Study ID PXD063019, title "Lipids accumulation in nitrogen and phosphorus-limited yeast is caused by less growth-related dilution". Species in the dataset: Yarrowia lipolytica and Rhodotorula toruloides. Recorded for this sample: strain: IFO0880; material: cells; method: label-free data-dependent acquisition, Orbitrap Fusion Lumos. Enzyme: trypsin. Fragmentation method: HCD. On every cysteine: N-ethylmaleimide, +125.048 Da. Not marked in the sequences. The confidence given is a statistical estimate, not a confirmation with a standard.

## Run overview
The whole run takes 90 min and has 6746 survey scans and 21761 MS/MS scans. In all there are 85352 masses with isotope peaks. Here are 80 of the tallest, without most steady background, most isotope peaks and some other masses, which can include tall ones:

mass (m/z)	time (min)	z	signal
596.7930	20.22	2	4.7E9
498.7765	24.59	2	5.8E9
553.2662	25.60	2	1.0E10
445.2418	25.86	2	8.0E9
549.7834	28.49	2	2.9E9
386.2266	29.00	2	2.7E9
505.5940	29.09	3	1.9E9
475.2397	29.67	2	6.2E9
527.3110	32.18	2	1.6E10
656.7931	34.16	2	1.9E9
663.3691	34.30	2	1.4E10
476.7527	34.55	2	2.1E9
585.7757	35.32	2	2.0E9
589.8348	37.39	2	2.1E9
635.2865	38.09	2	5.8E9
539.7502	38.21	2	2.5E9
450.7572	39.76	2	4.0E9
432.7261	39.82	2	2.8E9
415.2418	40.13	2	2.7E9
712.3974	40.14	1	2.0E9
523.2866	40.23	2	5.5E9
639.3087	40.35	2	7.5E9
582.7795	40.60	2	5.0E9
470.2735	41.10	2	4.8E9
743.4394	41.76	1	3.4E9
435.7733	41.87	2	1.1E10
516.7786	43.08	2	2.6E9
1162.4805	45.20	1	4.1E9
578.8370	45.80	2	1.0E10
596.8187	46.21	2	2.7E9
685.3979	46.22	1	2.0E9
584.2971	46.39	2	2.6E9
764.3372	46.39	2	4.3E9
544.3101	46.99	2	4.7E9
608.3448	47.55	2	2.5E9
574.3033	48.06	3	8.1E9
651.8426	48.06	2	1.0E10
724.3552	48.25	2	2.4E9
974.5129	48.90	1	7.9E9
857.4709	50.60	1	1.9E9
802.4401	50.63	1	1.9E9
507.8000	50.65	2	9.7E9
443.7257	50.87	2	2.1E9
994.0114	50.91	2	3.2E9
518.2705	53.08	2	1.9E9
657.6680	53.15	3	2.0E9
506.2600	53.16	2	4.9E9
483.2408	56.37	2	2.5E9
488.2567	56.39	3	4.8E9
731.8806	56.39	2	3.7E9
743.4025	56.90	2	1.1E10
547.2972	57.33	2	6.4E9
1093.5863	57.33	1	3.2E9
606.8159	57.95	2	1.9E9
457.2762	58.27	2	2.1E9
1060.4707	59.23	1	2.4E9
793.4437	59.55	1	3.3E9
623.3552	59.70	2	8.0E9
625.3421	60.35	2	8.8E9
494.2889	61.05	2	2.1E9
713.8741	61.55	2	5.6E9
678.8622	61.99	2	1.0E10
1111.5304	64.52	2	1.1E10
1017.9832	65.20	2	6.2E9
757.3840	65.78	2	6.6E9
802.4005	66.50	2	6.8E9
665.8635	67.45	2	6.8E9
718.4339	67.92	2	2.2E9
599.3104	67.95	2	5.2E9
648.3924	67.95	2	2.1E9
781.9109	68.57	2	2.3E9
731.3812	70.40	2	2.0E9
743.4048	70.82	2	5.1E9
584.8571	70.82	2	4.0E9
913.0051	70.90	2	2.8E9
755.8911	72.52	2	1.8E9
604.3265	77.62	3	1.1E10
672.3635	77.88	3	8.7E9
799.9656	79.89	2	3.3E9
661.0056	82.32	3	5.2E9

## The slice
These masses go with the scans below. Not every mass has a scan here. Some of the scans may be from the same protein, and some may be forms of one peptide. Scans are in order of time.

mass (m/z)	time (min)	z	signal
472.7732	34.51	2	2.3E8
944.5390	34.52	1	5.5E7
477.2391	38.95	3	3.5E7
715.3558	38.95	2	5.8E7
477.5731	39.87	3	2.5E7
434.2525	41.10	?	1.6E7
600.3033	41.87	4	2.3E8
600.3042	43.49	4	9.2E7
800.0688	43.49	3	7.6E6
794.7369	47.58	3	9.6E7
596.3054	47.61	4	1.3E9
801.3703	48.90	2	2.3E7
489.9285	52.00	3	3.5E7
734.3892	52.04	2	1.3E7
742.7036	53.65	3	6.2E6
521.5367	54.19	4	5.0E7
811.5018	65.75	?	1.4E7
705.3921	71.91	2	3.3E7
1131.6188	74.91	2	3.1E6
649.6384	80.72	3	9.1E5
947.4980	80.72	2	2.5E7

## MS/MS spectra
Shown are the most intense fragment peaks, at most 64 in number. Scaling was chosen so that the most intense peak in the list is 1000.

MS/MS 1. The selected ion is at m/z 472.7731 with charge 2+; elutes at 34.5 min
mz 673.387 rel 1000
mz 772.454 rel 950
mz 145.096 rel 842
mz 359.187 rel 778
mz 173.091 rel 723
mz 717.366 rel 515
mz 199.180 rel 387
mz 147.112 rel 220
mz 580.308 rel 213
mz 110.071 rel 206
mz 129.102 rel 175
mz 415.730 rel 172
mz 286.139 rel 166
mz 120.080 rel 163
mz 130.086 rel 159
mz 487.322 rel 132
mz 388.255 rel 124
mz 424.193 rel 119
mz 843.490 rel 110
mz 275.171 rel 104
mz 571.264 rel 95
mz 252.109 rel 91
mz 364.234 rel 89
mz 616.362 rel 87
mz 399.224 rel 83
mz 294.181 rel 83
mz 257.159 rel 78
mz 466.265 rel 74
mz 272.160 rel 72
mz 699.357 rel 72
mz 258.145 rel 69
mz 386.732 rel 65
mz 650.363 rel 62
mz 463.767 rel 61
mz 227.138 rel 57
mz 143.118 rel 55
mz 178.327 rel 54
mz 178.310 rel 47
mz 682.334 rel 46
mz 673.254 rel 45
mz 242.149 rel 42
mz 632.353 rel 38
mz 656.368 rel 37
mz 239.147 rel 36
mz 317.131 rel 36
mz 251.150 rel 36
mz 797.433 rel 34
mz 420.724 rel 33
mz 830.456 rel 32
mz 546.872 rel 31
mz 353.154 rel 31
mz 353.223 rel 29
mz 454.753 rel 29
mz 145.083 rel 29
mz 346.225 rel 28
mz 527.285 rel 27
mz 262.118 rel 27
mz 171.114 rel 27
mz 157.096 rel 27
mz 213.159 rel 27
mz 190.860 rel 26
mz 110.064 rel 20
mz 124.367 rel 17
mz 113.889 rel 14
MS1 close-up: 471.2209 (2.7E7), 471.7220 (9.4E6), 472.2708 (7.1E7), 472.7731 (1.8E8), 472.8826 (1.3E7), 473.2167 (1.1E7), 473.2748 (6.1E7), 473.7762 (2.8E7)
ID: TAVGEVLQK
Probability correct: 99%
Source protein: purine-nucleoside phosphorylase (AAT19DRAFT_16276, A0A2T0A691)
Assignments:
y1	147.11
y2	275.17
y3	388.26
y4	487.32
y5	616.36
y6	673.39
y7	772.45
y7²⁺	386.73
y8	843.49
b2	173.09
b3	272.16
y1-H2O	129.10
y1-NH3	130.09
y2-H2O	257.16
y2-NH3	258.15
a2	145.10
parent-H2O²⁺	463.77
int. AV-CO	143.12
int. VG	157.10
int. AV	171.11
int. VL	213.16
int. LQ	242.15
int. VGE	286.14
int. GEVL	399.22

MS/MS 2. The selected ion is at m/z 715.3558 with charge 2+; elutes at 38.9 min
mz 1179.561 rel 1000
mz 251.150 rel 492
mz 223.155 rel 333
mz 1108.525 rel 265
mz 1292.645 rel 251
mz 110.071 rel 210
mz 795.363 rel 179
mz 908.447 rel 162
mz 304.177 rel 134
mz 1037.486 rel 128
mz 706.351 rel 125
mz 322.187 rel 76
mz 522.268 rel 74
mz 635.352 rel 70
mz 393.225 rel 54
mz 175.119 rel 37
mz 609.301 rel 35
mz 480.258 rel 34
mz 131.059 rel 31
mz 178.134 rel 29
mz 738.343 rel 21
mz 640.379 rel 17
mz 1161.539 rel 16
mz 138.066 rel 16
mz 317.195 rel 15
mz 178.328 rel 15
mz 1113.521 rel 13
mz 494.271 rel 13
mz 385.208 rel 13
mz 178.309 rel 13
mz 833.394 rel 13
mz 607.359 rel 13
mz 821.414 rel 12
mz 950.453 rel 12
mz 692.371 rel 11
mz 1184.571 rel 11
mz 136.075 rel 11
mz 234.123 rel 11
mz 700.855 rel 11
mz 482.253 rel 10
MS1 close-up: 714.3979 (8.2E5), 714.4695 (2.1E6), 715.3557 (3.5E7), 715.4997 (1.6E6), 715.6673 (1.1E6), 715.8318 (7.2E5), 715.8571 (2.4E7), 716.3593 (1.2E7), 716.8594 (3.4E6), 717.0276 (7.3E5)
ID: HLAAEIGEEYAAR
Probability correct: 99%
Source protein: 26S proteasome regulatory subunit RPN1 (FGENESH: predicted gene_10.198, A0A0K3CM27)
Assignments:
y1	175.12
y3	317.20
y4	480.26
y5	609.30
y6	738.34
y7	795.36
y8	908.45
y9	1037.49
y10	1108.53
y11	1179.56
y12	1292.65
b2	251.15
b3	322.19
b4	393.23
b5	522.27
b6	635.35
b7	692.37
b8	821.41
b9	950.45
b10	1113.52
b11	1184.57
b3-H2O	304.18
a2	223.16
a5	494.27
a6	607.36
parent-H2O²⁺	706.35
int. LAAE	385.21
imm. H	110.07
imm. Y	136.08

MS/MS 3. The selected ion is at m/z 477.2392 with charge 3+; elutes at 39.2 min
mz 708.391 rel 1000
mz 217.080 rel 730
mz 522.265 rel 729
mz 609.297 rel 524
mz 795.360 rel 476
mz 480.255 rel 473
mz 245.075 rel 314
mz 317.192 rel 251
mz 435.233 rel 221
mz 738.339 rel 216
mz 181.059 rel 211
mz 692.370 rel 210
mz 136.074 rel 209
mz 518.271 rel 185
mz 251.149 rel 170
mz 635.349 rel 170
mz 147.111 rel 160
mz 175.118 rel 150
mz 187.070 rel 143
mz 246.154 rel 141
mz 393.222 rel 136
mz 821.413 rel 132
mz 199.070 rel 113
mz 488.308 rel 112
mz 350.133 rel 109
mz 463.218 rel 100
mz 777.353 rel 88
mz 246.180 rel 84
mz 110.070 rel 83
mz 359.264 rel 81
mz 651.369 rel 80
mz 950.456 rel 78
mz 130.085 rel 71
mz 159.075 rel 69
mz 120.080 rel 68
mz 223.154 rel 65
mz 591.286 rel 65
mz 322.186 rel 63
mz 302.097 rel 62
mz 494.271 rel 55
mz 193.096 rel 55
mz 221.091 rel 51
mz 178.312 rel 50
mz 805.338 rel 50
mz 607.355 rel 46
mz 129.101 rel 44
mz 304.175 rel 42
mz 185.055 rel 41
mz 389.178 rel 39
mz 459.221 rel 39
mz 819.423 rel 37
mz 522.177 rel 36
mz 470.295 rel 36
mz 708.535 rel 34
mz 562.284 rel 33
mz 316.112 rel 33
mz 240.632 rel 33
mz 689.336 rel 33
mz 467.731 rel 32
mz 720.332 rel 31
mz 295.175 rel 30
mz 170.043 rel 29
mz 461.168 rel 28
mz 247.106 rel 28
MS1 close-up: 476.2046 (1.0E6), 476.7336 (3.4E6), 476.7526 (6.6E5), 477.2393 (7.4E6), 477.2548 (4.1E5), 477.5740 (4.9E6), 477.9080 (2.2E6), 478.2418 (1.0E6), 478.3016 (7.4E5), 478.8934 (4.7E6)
The same neutral mass as scan 2, in a different charge state and at about the same time. The peaks in common include that scan's b8, b9, y1, y3, y4, y5, y6 and y7.
ID: HLAAEIGEEYAAR
Probability correct: 99%
Source protein: 26S proteasome regulatory subunit RPN1 (FGENESH: predicted gene_10.198, A0A0K3CM27)
Assignments:
y1	175.12
y2	246.15
y3	317.19
y4	480.26
y4²⁺	240.63
y5	609.30
y6	738.34
y7	795.36
b2	251.15
b3	322.19
b4	393.22
b5	522.27
b6	635.35
b7	692.37
b8	821.41
b9	950.46
y5-H2O	591.29
y6-H2O	720.33
y7-H2O	777.35
y7-H2O²⁺	389.18
b3-H2O	304.18
a2	223.15
a5	494.27
a6	607.36
int. GE-CO	159.08
int. GE	187.07
int. GEE	316.11
imm. H	110.07
imm. Y	136.07

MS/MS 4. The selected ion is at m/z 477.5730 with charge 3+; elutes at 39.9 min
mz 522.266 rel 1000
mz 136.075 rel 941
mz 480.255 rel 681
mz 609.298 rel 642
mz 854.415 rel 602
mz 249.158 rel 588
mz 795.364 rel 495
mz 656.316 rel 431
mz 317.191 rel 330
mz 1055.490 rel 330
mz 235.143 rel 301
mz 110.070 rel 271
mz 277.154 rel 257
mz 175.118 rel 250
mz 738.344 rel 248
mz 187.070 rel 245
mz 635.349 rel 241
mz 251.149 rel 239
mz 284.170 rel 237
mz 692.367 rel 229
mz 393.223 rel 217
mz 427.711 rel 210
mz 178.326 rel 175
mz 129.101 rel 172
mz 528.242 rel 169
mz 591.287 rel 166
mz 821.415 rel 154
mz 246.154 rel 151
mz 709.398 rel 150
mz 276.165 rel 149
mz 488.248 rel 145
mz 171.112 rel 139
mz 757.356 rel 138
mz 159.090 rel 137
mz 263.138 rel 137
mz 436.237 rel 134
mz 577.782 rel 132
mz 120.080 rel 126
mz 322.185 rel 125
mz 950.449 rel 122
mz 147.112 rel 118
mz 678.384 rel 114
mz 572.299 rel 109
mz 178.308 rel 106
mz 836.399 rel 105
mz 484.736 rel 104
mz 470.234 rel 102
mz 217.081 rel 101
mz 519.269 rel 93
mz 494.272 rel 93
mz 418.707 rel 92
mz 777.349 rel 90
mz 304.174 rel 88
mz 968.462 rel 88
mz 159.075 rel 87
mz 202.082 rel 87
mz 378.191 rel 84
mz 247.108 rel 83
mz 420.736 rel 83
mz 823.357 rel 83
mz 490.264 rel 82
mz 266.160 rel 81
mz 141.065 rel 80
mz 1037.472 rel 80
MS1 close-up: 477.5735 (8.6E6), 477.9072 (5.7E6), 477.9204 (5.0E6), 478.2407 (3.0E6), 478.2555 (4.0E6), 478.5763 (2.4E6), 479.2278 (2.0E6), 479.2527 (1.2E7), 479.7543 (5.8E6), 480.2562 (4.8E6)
ID: HLAAEIGEEYAAR via the M+1 peak
Probability correct: 99%
Source protein: 26S proteasome regulatory subunit RPN1 (FGENESH: predicted gene_10.198, A0A0K3CM27)
Assignments:
y1	175.12
y2	246.15
y3	317.19
y4	480.26
y5	609.30
y6	738.34
y7	795.36
y9	1037.47
b2	251.15
b3	322.19
b4	393.22
b5	522.27
b6	635.35
b7	692.37
b8	821.42
b9	950.45
y5-H2O	591.29
y7-H2O	777.35
b3-H2O	304.17
a5	494.27
int. GE-CO	159.08
int. IG	171.11
int. GE	187.07
imm. H	110.07
imm. Y	136.08

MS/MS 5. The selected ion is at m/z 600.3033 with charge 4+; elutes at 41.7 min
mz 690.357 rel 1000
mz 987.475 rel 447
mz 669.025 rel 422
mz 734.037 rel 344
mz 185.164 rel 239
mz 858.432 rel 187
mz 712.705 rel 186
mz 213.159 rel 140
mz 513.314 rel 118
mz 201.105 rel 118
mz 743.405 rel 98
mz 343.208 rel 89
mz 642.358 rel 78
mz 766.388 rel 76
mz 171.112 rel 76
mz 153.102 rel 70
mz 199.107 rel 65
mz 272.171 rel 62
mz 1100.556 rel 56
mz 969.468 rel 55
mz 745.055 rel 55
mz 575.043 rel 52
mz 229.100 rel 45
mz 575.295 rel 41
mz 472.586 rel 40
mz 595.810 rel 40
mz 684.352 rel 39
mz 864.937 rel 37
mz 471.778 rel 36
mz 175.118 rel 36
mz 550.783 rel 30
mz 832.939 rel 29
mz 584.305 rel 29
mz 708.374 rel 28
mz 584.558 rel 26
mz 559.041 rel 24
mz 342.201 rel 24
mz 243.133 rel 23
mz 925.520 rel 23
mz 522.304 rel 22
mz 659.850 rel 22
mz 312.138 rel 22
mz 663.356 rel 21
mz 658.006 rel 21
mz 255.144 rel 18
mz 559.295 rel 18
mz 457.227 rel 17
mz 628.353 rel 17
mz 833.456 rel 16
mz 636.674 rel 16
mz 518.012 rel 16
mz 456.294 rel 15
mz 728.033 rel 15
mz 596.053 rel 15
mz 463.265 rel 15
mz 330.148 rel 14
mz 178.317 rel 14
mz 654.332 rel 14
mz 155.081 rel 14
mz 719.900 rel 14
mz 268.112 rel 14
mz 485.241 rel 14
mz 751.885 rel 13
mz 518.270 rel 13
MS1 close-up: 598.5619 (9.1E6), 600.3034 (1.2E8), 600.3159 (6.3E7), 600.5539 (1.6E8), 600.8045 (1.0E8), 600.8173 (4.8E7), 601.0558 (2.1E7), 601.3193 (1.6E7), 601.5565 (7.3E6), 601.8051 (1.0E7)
ID: TPMPSRPESPGAM(ox)TPSINSLRR
Probability correct: 99%
Source protein: Pyruvate carboxylase (FGENESH: predicted gene_9.320, A0A0K3CJJ9)
Assignments:
y1	175.12
y8²⁺	471.78
y9²⁺	522.30
y12²⁺	659.85
y13²⁺	708.37
y13³⁺	472.59
y14²⁺	751.89
y16²⁺	864.94
y18³⁺	658.01
y19³⁺	690.36
y20²⁺	1100.56
y20³⁺	734.04
y20⁴⁺	550.78
y21³⁺	766.39
y21⁴⁺	575.04
b2	199.11
b3	330.15
y5-NH3	628.35
y8-NH3	925.52
y8-NH3²⁺	463.27
y16-CH4SO²⁺	832.94
b3-H2O	312.14
a2	171.11
parent-CH4SO⁴⁺	584.31
parent-NH3⁴⁺	596.05
int. PG	155.08
int. PM-CO	201.11
int. PM	229.10
y21⁴⁺ 13C	575.30
parent-CH4SO⁴⁺ 13C	584.56
Further peaks fit a co-eluting peptide: VLEDTEGLAPR (2+), giving b2 213.16, y2 272.17, b3 342.20, y3 343.21, y4 456.29, b4 457.23, y5 513.31, y6 642.36, y7 743.41, y8 858.43, y9 987.48

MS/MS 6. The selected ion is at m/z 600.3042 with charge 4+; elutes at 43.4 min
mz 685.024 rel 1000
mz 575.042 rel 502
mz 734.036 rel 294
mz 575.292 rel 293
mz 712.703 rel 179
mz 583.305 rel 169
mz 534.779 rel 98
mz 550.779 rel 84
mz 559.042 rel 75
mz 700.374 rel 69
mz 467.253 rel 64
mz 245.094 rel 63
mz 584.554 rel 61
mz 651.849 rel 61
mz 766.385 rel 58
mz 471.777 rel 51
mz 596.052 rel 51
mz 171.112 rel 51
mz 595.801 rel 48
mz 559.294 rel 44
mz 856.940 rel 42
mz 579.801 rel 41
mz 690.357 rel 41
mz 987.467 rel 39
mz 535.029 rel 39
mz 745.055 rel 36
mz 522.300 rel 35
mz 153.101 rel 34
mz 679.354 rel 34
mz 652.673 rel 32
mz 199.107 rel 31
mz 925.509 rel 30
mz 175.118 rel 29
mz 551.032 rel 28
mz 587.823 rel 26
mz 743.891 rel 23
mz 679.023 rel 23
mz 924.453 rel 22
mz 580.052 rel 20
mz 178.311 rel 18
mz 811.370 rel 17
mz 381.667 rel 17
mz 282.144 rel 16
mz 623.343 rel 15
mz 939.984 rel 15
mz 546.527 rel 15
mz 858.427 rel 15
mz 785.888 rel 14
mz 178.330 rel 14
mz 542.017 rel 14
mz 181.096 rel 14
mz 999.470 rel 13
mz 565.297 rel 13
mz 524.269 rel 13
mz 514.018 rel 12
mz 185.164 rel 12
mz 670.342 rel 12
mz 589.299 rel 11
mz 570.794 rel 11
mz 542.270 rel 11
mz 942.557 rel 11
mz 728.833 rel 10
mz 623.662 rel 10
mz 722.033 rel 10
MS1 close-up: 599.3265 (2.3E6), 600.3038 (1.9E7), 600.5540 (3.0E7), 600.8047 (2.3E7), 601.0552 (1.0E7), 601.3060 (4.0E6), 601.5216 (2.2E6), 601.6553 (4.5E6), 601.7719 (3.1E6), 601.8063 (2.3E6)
The same precursor as scan 5, but 2 min later. A modification may sit on another residue here, which would move the fragments between the two sites. The peaks in common include scan 5's b2, y1, y8²⁺, y9²⁺, y20³⁺, y20⁴⁺, y21³⁺ and y21⁴⁺.
ID: TPM(ox)PSRPESPGAMTPSINSLRR
Probability correct: 99%
Source protein: Pyruvate carboxylase (FGENESH: predicted gene_9.320, A0A0K3CJJ9)
Assignments:
y1	175.12
y8²⁺	471.78
y9²⁺	522.30
y10²⁺	587.82
y11²⁺	623.34
y12²⁺	651.85
y13²⁺	700.37
y13³⁺	467.25
y14²⁺	743.89
y16²⁺	856.94
y17³⁺	623.66
y18³⁺	652.67
y19³⁺	685.02
y19⁴⁺	514.02
y20³⁺	734.04
y20⁴⁺	550.78
y21³⁺	766.39
y21⁴⁺	575.04
b2	199.11
b14²⁺	728.83
b2-H2O	181.10
b3-CH4SO	282.14
a2	171.11
parent-H2O⁴⁺	595.80
parent-NH3⁴⁺	596.05
int. PM(ox)	245.09
y20⁴⁺ 13C	551.03
y21⁴⁺ 13C	575.29

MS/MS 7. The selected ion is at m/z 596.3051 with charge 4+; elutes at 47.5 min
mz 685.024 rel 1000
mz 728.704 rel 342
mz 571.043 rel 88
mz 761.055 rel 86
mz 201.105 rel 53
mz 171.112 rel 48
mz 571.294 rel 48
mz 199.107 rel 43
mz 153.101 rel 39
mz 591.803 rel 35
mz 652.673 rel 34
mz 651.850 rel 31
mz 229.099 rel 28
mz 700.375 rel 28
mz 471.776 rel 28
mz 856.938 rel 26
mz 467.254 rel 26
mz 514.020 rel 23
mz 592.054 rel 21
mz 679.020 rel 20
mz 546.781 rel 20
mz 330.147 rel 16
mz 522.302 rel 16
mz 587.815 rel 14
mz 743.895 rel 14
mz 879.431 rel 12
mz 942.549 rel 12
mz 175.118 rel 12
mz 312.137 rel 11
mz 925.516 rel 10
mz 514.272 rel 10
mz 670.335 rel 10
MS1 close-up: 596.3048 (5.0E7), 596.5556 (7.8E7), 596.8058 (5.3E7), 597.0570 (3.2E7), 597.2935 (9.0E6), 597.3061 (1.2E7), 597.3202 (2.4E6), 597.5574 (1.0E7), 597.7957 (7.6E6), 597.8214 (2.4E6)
Compared with scan 5, this peptide measures about 15.99 Da lighter. The peaks in common include scan 5's b2, b3, y1, y8²⁺ and y9²⁺. Shifted by that mass, divided by the ion's charge: scan 5's y12²⁺ to 651.85, y13²⁺ to 700.38, y13³⁺ to 467.25, y14²⁺ to 743.90, y16²⁺ to 856.94.
ID: TPMPSRPESPGAMTPSINSLRR
Probability correct: 99%
Source protein: Pyruvate carboxylase (FGENESH: predicted gene_9.320, A0A0K3CJJ9)
Assignments:
y1	175.12
y8	942.55
y8²⁺	471.78
y9²⁺	522.30
y10²⁺	587.82
y12²⁺	651.85
y13²⁺	700.38
y13³⁺	467.25
y14²⁺	743.90
y16²⁺	856.94
y18³⁺	652.67
y19³⁺	685.02
y19⁴⁺	514.02
y20³⁺	728.70
y20⁴⁺	546.78
y21³⁺	761.06
y21⁴⁺	571.04
b2	199.11
b3	330.15
b6	670.34
y8-NH3	925.52
b3-H2O	312.14
a2	171.11
parent-H2O⁴⁺	591.80
parent-NH3⁴⁺	592.05
int. PM-CO	201.11
int. PM	229.10
y19⁴⁺ 13C	514.27
y21⁴⁺ 13C	571.29

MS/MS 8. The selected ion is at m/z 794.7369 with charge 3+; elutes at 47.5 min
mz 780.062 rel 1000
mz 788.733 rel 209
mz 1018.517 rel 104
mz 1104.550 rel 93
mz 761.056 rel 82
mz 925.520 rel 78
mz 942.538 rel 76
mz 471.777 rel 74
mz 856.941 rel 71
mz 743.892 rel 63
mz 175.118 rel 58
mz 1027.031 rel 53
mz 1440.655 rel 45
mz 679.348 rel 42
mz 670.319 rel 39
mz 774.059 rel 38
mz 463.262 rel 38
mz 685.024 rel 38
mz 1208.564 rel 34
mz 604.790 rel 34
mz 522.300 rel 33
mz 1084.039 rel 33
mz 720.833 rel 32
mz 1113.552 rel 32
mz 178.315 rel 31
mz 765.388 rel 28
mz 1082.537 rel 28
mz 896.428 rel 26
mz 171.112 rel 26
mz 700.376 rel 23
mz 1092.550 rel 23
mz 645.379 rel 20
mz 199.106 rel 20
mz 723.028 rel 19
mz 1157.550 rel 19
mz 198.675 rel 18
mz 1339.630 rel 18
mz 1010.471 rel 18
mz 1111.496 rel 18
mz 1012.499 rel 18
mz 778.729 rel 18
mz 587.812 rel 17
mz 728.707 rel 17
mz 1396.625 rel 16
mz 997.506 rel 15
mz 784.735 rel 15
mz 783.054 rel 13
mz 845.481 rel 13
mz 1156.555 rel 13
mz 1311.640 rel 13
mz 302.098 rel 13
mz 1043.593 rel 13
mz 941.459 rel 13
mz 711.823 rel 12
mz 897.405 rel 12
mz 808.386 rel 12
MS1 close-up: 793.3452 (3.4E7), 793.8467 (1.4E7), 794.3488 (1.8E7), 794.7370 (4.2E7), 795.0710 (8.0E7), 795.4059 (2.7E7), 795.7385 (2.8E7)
Same neutral mass as scan 7, at another charge and at about the same time. The peaks in common include that scan's y8²⁺, y9²⁺, y13²⁺, y14²⁺, y16²⁺, y19³⁺, y20³⁺ and y21³⁺.
ID: TPMPSRPESPGAMTPSINSLRR
Probability correct: 99%
Source protein: Pyruvate carboxylase (FGENESH: predicted gene_9.320, A0A0K3CJJ9)
Assignments:
y1	175.12
y5	645.38
y8	942.54
y8²⁺	471.78
y9	1043.59
y9²⁺	522.30
y13²⁺	700.38
y14²⁺	743.89
y16²⁺	856.94
y19²⁺	1027.03
y19³⁺	685.02
y20²⁺	1092.55
y20³⁺	728.71
y21³⁺	761.06
b2	199.11
b8	896.43
b12	1208.56
b12²⁺	604.79
b14	1440.66
b14²⁺	720.83
b21²⁺	1104.55
y8-NH3	925.52
y8-NH3²⁺	463.26
y19-NH3²⁺	1018.52
y20-NH3²⁺	1084.04
b14-H2O²⁺	711.82
a2	171.11
parent-H2O³⁺	788.73

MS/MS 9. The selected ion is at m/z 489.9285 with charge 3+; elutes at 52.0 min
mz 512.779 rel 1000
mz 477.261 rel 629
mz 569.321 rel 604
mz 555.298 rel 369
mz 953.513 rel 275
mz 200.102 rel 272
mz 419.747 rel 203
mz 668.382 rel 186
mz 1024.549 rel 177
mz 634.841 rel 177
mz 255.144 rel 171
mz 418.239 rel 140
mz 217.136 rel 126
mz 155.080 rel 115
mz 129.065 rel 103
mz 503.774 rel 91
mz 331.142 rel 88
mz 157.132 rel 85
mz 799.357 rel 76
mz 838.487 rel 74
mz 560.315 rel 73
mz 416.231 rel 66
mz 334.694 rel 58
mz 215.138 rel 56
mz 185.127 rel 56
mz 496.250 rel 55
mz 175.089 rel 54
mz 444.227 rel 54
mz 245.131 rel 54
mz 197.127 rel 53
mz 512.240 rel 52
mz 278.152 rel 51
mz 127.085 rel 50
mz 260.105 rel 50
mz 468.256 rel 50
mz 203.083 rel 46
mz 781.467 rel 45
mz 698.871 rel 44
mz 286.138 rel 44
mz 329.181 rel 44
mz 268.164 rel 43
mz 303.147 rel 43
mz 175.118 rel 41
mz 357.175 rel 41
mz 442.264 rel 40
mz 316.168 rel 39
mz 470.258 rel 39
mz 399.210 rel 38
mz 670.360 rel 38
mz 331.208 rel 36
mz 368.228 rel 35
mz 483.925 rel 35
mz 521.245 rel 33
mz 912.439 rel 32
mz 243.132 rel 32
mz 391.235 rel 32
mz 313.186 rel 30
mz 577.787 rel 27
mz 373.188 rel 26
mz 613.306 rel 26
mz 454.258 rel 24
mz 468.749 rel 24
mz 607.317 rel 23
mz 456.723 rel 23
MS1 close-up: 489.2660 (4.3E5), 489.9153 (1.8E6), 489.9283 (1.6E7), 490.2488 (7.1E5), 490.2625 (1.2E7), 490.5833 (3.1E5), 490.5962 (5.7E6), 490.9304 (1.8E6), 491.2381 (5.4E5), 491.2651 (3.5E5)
ID: AGAMLAN(deam)GLIHSGVR
Probability correct: 99%
Source protein: 26S proteasome regulatory subunit RPN1 (FGENESH: predicted gene_10.198, A0A0K3CM27)
Assignments:
y1	175.12
y3	331.21
y4	418.24
y5	555.30
y5²⁺	278.15
y6	668.38
y6²⁺	334.69
y7	781.47
y7²⁺	391.24
y8	838.49
y8²⁺	419.75
y9	953.51
y9²⁺	477.26
y10	1024.55
y10²⁺	512.78
y11²⁺	569.32
y12²⁺	634.84
y13²⁺	670.36
y14²⁺	698.87
b2	129.07
b3	200.10
b4	331.14
b5	444.23
y9-H2O²⁺	468.26
y9-NH3²⁺	468.75
y10-H2O²⁺	503.77
y11-H2O²⁺	560.32
a4	303.15
a5	416.23
parent-H2O³⁺	483.93
int. LA-CO	157.13
int. AM-CO	175.09
int. LA	185.13
int. AM	203.08
int. ML-CO	217.14
int. ML	245.13
int. GAM	260.11
int. N(deam)GL	286.14
int. AML	316.17
int. LAN(deam)G	357.18
int. GAML	373.19

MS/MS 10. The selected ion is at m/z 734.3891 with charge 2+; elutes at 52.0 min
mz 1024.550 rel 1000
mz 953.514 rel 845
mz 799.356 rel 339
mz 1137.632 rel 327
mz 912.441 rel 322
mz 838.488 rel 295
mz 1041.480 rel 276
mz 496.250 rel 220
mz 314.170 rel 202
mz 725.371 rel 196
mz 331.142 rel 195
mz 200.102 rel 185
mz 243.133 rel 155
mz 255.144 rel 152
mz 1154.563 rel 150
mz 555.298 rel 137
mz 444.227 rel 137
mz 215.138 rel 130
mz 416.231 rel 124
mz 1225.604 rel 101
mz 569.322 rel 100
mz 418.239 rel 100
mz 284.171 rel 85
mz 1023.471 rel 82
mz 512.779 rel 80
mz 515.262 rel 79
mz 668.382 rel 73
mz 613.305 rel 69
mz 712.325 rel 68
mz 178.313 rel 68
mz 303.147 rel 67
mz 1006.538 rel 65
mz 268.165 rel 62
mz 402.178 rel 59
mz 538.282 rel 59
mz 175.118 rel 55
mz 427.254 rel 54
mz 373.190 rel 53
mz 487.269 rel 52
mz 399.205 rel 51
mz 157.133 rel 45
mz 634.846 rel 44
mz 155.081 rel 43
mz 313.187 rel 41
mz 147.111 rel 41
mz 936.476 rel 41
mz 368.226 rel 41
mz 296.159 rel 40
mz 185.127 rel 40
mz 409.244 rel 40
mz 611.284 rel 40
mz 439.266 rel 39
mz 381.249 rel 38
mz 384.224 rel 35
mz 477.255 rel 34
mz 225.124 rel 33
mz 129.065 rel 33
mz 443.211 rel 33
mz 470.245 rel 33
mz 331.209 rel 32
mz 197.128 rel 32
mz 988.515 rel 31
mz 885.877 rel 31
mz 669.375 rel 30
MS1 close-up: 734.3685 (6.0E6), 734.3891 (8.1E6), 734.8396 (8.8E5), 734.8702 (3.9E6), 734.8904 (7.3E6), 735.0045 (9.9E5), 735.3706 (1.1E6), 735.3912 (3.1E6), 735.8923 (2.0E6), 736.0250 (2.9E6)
Same neutral mass as scan 9, at another charge and at about the same time. Recurring here: that scan's y6, y8, y9, y9²⁺, y10, y10²⁺, y11²⁺ and y12²⁺.
ID: AGAMLAN(deam)GLIHSGVR
Probability correct: 99%
Source protein: 26S proteasome regulatory subunit RPN1 (FGENESH: predicted gene_10.198, A0A0K3CM27)
Assignments:
y1	175.12
y3	331.21
y4	418.24
y5	555.30
y6	668.38
y8	838.49
y9	953.51
y9²⁺	477.26
y10	1024.55
y10²⁺	512.78
y11	1137.63
y11²⁺	569.32
y12²⁺	634.85
b2	129.07
b3	200.10
b4	331.14
b5	444.23
b6	515.26
y10-H2O	1006.54
a4	303.15
a5	416.23
a6	487.27
int. LA-CO	157.13
int. LA	185.13
int. GAML	373.19

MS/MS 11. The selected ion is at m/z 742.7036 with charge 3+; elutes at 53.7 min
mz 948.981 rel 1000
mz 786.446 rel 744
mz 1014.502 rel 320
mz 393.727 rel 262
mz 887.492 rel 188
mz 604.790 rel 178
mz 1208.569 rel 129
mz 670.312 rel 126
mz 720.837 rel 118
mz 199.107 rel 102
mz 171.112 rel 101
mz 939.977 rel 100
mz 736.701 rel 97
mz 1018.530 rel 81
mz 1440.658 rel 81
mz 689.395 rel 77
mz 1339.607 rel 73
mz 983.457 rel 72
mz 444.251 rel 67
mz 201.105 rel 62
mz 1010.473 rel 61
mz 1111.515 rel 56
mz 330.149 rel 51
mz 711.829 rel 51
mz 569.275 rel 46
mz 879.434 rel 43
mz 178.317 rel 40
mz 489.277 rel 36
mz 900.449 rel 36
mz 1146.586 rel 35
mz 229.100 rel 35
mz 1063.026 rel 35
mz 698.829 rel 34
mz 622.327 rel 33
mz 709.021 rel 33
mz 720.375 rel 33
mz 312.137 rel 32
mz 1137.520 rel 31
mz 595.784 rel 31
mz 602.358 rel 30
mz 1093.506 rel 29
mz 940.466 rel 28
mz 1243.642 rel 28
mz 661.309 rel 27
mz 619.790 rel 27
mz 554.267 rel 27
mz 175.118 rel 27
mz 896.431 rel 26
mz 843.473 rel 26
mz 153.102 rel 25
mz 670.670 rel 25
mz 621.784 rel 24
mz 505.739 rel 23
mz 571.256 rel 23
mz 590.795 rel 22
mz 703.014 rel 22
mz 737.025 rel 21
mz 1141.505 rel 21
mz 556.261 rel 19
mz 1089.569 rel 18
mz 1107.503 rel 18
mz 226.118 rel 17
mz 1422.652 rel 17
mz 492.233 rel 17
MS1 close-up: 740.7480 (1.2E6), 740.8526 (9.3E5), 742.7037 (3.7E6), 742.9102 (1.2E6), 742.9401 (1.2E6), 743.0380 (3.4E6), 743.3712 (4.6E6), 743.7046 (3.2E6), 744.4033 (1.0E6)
Compared with scan 8, this peptide measures about 156.10 Da lighter. The peaks in common include scan 8's b2, b8, b12, b12²⁺, b14, b14²⁺ and y1. Shifted by that mass, divided by the ion's charge: scan 8's y5 to 489.28 (y4 here), y8 to 786.45 (y7 here), y8²⁺ to 393.73 (y7²⁺ here), y9 to 887.49 (y8 here), y9²⁺ to 444.25 (y8²⁺ here).
ID: TPMPSRPESPGAMTPSINSLR
Probability correct: 99%
Source protein: Pyruvate carboxylase (FGENESH: predicted gene_9.320, A0A0K3CJJ9)
Assignments:
y1	175.12
y4	489.28
y5	602.36
y6	689.40
y7	786.45
y7²⁺	393.73
y8	887.49
y8²⁺	444.25
y9	1018.53
y10	1089.57
y11	1146.59
y12	1243.64
y12²⁺	622.33
y17²⁺	900.45
y18²⁺	948.98
y19²⁺	1014.50
y20²⁺	1063.03
y20³⁺	709.02
b2	199.11
b3	330.15
b8	896.43
b9	983.46
b9²⁺	492.23
b11	1137.52
b11²⁺	569.28
b12	1208.57
b12²⁺	604.79
b13	1339.61
b13²⁺	670.31
b14	1440.66
b14²⁺	720.84
y18-H2O²⁺	939.98
y18-NH3²⁺	940.47
b3-H2O	312.14
b12-H2O²⁺	595.78
b13-H2O²⁺	661.31
b14-H2O	1422.65
b14-H2O²⁺	711.83
a2	171.11
parent-H2O³⁺	736.70
parent-NH3³⁺	737.03
int. PM-CO	201.11
int. PGA	226.12
int. PM	229.10

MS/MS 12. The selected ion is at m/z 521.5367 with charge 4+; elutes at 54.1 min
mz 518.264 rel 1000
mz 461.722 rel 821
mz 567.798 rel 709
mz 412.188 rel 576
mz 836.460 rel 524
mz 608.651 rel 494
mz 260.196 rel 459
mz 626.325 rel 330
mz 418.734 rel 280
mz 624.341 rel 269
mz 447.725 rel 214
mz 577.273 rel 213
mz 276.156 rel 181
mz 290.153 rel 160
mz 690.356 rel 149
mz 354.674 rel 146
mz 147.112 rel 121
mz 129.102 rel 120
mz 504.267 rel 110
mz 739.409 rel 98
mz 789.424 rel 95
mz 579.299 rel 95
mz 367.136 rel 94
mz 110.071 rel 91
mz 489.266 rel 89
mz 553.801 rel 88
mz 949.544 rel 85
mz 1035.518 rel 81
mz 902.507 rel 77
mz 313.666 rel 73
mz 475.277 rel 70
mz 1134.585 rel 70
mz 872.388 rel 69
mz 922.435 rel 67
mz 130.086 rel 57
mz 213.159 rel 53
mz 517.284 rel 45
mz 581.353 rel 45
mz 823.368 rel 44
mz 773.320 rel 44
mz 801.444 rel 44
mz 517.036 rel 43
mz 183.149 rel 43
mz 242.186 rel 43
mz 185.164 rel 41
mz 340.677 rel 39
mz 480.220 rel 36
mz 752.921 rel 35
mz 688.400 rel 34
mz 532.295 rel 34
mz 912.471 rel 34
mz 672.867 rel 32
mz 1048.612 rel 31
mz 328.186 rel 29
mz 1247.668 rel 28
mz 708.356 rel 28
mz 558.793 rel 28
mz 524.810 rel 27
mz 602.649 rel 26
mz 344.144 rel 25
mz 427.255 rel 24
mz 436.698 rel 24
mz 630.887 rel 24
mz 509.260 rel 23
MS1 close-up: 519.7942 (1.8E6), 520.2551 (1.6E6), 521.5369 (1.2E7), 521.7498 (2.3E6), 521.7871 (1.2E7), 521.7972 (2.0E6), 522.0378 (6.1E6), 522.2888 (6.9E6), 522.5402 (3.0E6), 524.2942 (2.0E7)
ID: SRTPHEDVLVLPIHNDLK
Probability correct: 99%
Source protein: Hydrolase (AAT19DRAFT_9016, A0A2T0AIW2)
Assignments:
y1	147.11
y2	260.20
y4	489.27
y5	626.33
y5²⁺	313.67
y6	739.41
y7	836.46
y7²⁺	418.73
y8	949.54
y8²⁺	475.28
y9	1048.61
y9²⁺	524.81
y10²⁺	581.35
y11²⁺	630.89
y12²⁺	688.40
y13²⁺	752.92
b5	579.30
b5²⁺	290.15
b6²⁺	354.67
b7	823.37
b7²⁺	412.19
b8	922.44
b8²⁺	461.72
b9	1035.52
b9²⁺	518.26
b10	1134.59
b10²⁺	567.80
b11	1247.67
b11²⁺	624.34
b12²⁺	672.87
b14³⁺	532.30
b16²⁺	912.47
b16³⁺	608.65
y1-H2O	129.10
y1-NH3	130.09
y2-H2O	242.19
b9-H2O²⁺	509.26
b10-H2O²⁺	558.79
b14-NH3²⁺	789.42
parent-H2O⁴⁺	517.04
parent-NH3⁴⁺	517.28
int. VL-CO	185.16
int. VL	213.16
int. DVL	328.19
int. EDV	344.14
int. HND	367.14
int. DVLV	427.26
int. IHND	480.22
int. PIHND	577.27
int. PIHNDL	690.36
imm. H	110.07

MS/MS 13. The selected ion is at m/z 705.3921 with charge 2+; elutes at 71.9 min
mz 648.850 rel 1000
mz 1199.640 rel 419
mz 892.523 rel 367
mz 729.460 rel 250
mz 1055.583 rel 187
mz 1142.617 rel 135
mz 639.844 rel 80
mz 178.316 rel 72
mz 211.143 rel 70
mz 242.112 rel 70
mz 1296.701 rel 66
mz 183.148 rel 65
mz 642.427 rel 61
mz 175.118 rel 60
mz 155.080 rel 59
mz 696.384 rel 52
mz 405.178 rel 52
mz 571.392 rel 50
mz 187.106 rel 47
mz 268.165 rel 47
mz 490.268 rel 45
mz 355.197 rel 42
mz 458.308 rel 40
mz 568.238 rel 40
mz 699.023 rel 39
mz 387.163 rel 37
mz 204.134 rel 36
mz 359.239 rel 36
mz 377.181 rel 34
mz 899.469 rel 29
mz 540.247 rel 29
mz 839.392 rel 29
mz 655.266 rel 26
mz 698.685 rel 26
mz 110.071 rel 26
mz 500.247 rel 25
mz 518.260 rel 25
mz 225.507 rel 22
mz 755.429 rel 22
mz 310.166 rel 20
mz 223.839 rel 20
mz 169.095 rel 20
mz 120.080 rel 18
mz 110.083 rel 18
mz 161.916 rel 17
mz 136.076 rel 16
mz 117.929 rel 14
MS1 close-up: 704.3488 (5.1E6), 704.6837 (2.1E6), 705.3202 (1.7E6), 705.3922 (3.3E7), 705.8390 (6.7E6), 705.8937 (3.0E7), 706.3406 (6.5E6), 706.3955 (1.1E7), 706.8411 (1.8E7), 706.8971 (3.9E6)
ID: LPGSYYSALVAIR
Probability correct: 99%
Source protein: purine-nucleoside phosphorylase (AAT19DRAFT_16276, A0A2T0A691)
Assignments:
y1	175.12
y3	359.24
y4	458.31
y5	571.39
y6	642.43
y7	729.46
y8	892.52
y9	1055.58
y10	1142.62
y11	1199.64
y12	1296.70
y12²⁺	648.85
b2	211.14
b3	268.17
b4	355.20
b5	518.26
b8	839.39
y12-H2O²⁺	639.84
b5-H2O	500.25
a2	183.15
a5	490.27
parent-H2O²⁺	696.38
int. PG	155.08
int. PGS	242.11
int. PGSY	405.18
int. PGSYY	568.24
int. PGSYYS	655.27
imm. Y	136.08

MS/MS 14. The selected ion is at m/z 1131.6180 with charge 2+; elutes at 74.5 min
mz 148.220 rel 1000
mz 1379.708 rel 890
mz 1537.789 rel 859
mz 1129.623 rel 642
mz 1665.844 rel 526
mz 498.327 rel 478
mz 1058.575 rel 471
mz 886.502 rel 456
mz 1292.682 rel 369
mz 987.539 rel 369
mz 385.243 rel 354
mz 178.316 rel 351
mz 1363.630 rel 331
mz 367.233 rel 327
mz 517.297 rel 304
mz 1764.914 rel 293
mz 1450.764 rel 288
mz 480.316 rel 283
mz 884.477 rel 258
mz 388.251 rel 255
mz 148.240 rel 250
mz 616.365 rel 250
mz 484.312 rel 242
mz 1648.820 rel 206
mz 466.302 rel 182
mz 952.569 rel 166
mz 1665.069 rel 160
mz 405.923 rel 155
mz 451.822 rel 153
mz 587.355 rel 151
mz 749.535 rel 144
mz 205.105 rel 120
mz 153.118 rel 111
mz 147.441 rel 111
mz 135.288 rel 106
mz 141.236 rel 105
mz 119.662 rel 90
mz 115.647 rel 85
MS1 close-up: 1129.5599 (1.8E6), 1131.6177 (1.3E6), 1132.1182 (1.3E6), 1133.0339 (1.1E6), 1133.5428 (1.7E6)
ID: VAITLVQSASYAATGNVVEIQK
Probability correct: 99%
Source protein: 26S proteasome regulatory subunit RPN1 (FGENESH: predicted gene_10.198, A0A0K3CM27)
Assignments:
y3	388.25
y4	517.30
y5	616.37
y8	886.50
y9	987.54
y10	1058.58
y11	1129.62
y12	1292.68
y13	1379.71
y14	1450.76
y15	1537.79
y16	1665.84
y17	1764.91
b4	385.24
b5	498.33
y16-NH3	1648.82
b4-H2O	367.23
b5-H2O	480.32

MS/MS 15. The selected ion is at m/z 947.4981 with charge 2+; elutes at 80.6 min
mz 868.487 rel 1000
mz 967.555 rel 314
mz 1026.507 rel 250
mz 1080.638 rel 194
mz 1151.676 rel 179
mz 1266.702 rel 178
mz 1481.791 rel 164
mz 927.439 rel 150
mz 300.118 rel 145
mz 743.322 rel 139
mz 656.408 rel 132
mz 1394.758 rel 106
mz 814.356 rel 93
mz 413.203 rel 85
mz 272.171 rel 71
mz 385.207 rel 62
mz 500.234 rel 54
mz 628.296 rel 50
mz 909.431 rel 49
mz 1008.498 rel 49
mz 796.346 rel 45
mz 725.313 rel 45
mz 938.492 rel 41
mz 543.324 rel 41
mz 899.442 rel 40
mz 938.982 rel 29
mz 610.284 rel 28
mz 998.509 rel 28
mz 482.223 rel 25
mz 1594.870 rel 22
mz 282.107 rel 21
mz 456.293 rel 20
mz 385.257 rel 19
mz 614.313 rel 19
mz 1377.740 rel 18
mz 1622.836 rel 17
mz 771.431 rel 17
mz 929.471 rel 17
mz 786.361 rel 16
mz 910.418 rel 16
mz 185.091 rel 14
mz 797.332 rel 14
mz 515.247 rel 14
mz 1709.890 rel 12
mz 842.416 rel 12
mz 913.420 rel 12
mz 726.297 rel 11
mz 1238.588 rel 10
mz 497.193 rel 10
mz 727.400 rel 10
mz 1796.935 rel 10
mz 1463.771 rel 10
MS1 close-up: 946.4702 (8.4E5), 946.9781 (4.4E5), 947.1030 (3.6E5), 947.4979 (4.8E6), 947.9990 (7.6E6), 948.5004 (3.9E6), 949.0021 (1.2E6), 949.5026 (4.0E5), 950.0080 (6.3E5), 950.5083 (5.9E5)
ID: PSDLSQDALVPDLSALPR
Probability correct: 99%
Source protein: purine-nucleoside phosphorylase (AAT19DRAFT_16276, A0A2T0A691)
Assignments:
y2	272.17
y3	385.26
y4	456.29
y5	543.32
y6	656.41
y7	771.43
y8	868.49
y9	967.56
y10	1080.64
y11	1151.68
y12	1266.70
y13	1394.76
y14	1481.79
y15	1594.87
y16	1709.89
y17	1796.94
b2	185.09
b3	300.12
b4	413.20
b5	500.23
b6	628.30
b7	743.32
b8	814.36
b9	927.44
b10	1026.51
b12	1238.59
b16	1622.84
y13-NH3	1377.74
y14-H2O	1463.77
b3-H2O	282.11
b5-H2O	482.22
b6-H2O	610.28
b7-H2O	725.31
b7-NH3	726.30
b8-H2O	796.35
b8-NH3	797.33
b9-H2O	909.43
b9-NH3	910.42
b10-H2O	1008.50
a4	385.21
a8	786.36
a9	899.44
a10	998.51
parent-H2O²⁺	938.49
parent-NH3²⁺	938.98

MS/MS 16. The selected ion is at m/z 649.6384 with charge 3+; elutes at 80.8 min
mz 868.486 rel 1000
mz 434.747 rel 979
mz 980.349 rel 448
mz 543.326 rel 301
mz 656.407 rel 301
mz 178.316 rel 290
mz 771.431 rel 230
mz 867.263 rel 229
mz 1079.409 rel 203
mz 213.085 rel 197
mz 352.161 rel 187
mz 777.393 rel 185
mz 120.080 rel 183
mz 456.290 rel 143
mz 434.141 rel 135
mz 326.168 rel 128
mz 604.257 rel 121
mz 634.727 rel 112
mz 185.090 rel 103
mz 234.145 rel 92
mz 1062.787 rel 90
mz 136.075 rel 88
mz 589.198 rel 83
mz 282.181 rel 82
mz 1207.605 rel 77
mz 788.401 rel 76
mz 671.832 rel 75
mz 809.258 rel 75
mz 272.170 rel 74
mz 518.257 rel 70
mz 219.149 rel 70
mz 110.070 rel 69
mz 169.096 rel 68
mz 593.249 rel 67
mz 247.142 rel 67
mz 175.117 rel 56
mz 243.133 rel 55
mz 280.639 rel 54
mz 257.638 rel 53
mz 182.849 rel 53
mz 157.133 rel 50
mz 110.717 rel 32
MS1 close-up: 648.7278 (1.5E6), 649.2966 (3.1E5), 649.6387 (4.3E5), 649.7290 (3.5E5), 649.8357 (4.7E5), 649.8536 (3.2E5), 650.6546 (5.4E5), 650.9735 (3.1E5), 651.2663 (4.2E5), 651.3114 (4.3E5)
Relative to scan 15, this peptide measures about 52.91 Da heavier. The peaks in common include scan 15's b2, y2, y4, y5, y6, y7 and y8. Shifted by that mass: scan 15's b8 to 867.26, b9 to 980.35, b10 to 1079.41.
ID: PSDLSQDALVPDLSALPR and an iron(III) ion in place of three protons (+52.911 Da), position not fixed by the fragments
Probability correct: 90%
Source protein: purine-nucleoside phosphorylase (AAT19DRAFT_16276, A0A2T0A691)
Assignments:
y1	175.12
y2	272.17
y4	456.29
y5	543.33
y6	656.41
y7	771.43
y8	868.49
y8²⁺	434.75
b2	185.09
b8	867.26
b9	980.35
b10	1079.41
int. PD	213.09
int. ALP	282.18
int. PDL	326.17

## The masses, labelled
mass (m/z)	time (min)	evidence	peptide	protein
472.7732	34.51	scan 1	TAVGEVLQK	purine-nucleoside phosphorylase (A0A2T0A691)
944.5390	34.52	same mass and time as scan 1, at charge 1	TAVGEVLQK	purine-nucleoside phosphorylase (A0A2T0A691)
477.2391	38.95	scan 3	HLAAEIGEEYAAR	26S proteasome regulatory subunit RPN1 (A0A0K3CM27)
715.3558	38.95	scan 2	HLAAEIGEEYAAR	26S proteasome regulatory subunit RPN1 (A0A0K3CM27)
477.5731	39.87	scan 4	HLAAEIGEEYAAR via the M+1 peak	26S proteasome regulatory subunit RPN1 (A0A0K3CM27)
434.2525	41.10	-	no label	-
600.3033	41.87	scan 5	TPMPSRPESPGAM(ox)TPSINSLRR	Pyruvate carboxylase (A0A0K3CJJ9)
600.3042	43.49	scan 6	TPM(ox)PSRPESPGAMTPSINSLRR	Pyruvate carboxylase (A0A0K3CJJ9)
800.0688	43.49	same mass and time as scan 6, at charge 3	TPM(ox)PSRPESPGAMTPSINSLRR	Pyruvate carboxylase (A0A0K3CJJ9)
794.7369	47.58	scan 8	TPMPSRPESPGAMTPSINSLRR	Pyruvate carboxylase (A0A0K3CJJ9)
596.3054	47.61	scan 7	TPMPSRPESPGAMTPSINSLRR	Pyruvate carboxylase (A0A0K3CJJ9)
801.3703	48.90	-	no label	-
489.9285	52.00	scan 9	AGAMLAN(deam)GLIHSGVR	26S proteasome regulatory subunit RPN1 (A0A0K3CM27)
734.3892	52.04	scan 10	AGAMLAN(deam)GLIHSGVR	26S proteasome regulatory subunit RPN1 (A0A0K3CM27)
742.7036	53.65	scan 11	TPMPSRPESPGAMTPSINSLR	Pyruvate carboxylase (A0A0K3CJJ9)
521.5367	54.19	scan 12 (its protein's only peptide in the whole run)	SRTPHEDVLVLPIHNDLK	Hydrolase (A0A2T0AIW2) (rests on one peptide)
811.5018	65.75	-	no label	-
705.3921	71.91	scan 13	LPGSYYSALVAIR	purine-nucleoside phosphorylase (A0A2T0A691)
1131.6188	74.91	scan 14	VAITLVQSASYAATGNVVEIQK	26S proteasome regulatory subunit RPN1 (A0A0K3CM27)
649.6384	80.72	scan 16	PSDLSQDALVPDLSALPR, carrying an iron(III) ion in place of three protons (+52.911 Da) at an undetermined site	purine-nucleoside phosphorylase (A0A2T0A691)
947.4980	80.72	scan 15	PSDLSQDALVPDLSALPR	purine-nucleoside phosphorylase (A0A2T0A691)

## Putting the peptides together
- Scans 1, 13, 15 and 16: 3 peptides of purine-nucleoside phosphorylase (AAT19DRAFT_16276, A0A2T0A691). These scans cover residues 2-19, 39-51 and 360-368 of its 414 residues.
- Scans 2, 3, 4, 9, 10 and 14: 3 peptides of 26S proteasome regulatory subunit RPN1 (FGENESH: predicted gene_10.198, A0A0K3CM27). These scans cover residues 209-221, 483-497 and 631-652 of its 940 residues.
- Scans 5, 6, 7, 8 and 11: 2 peptides of Pyruvate carboxylase (FGENESH: predicted gene_9.320, A0A0K3CJJ9). These scans cover residues 10-31 of its 1190 residues.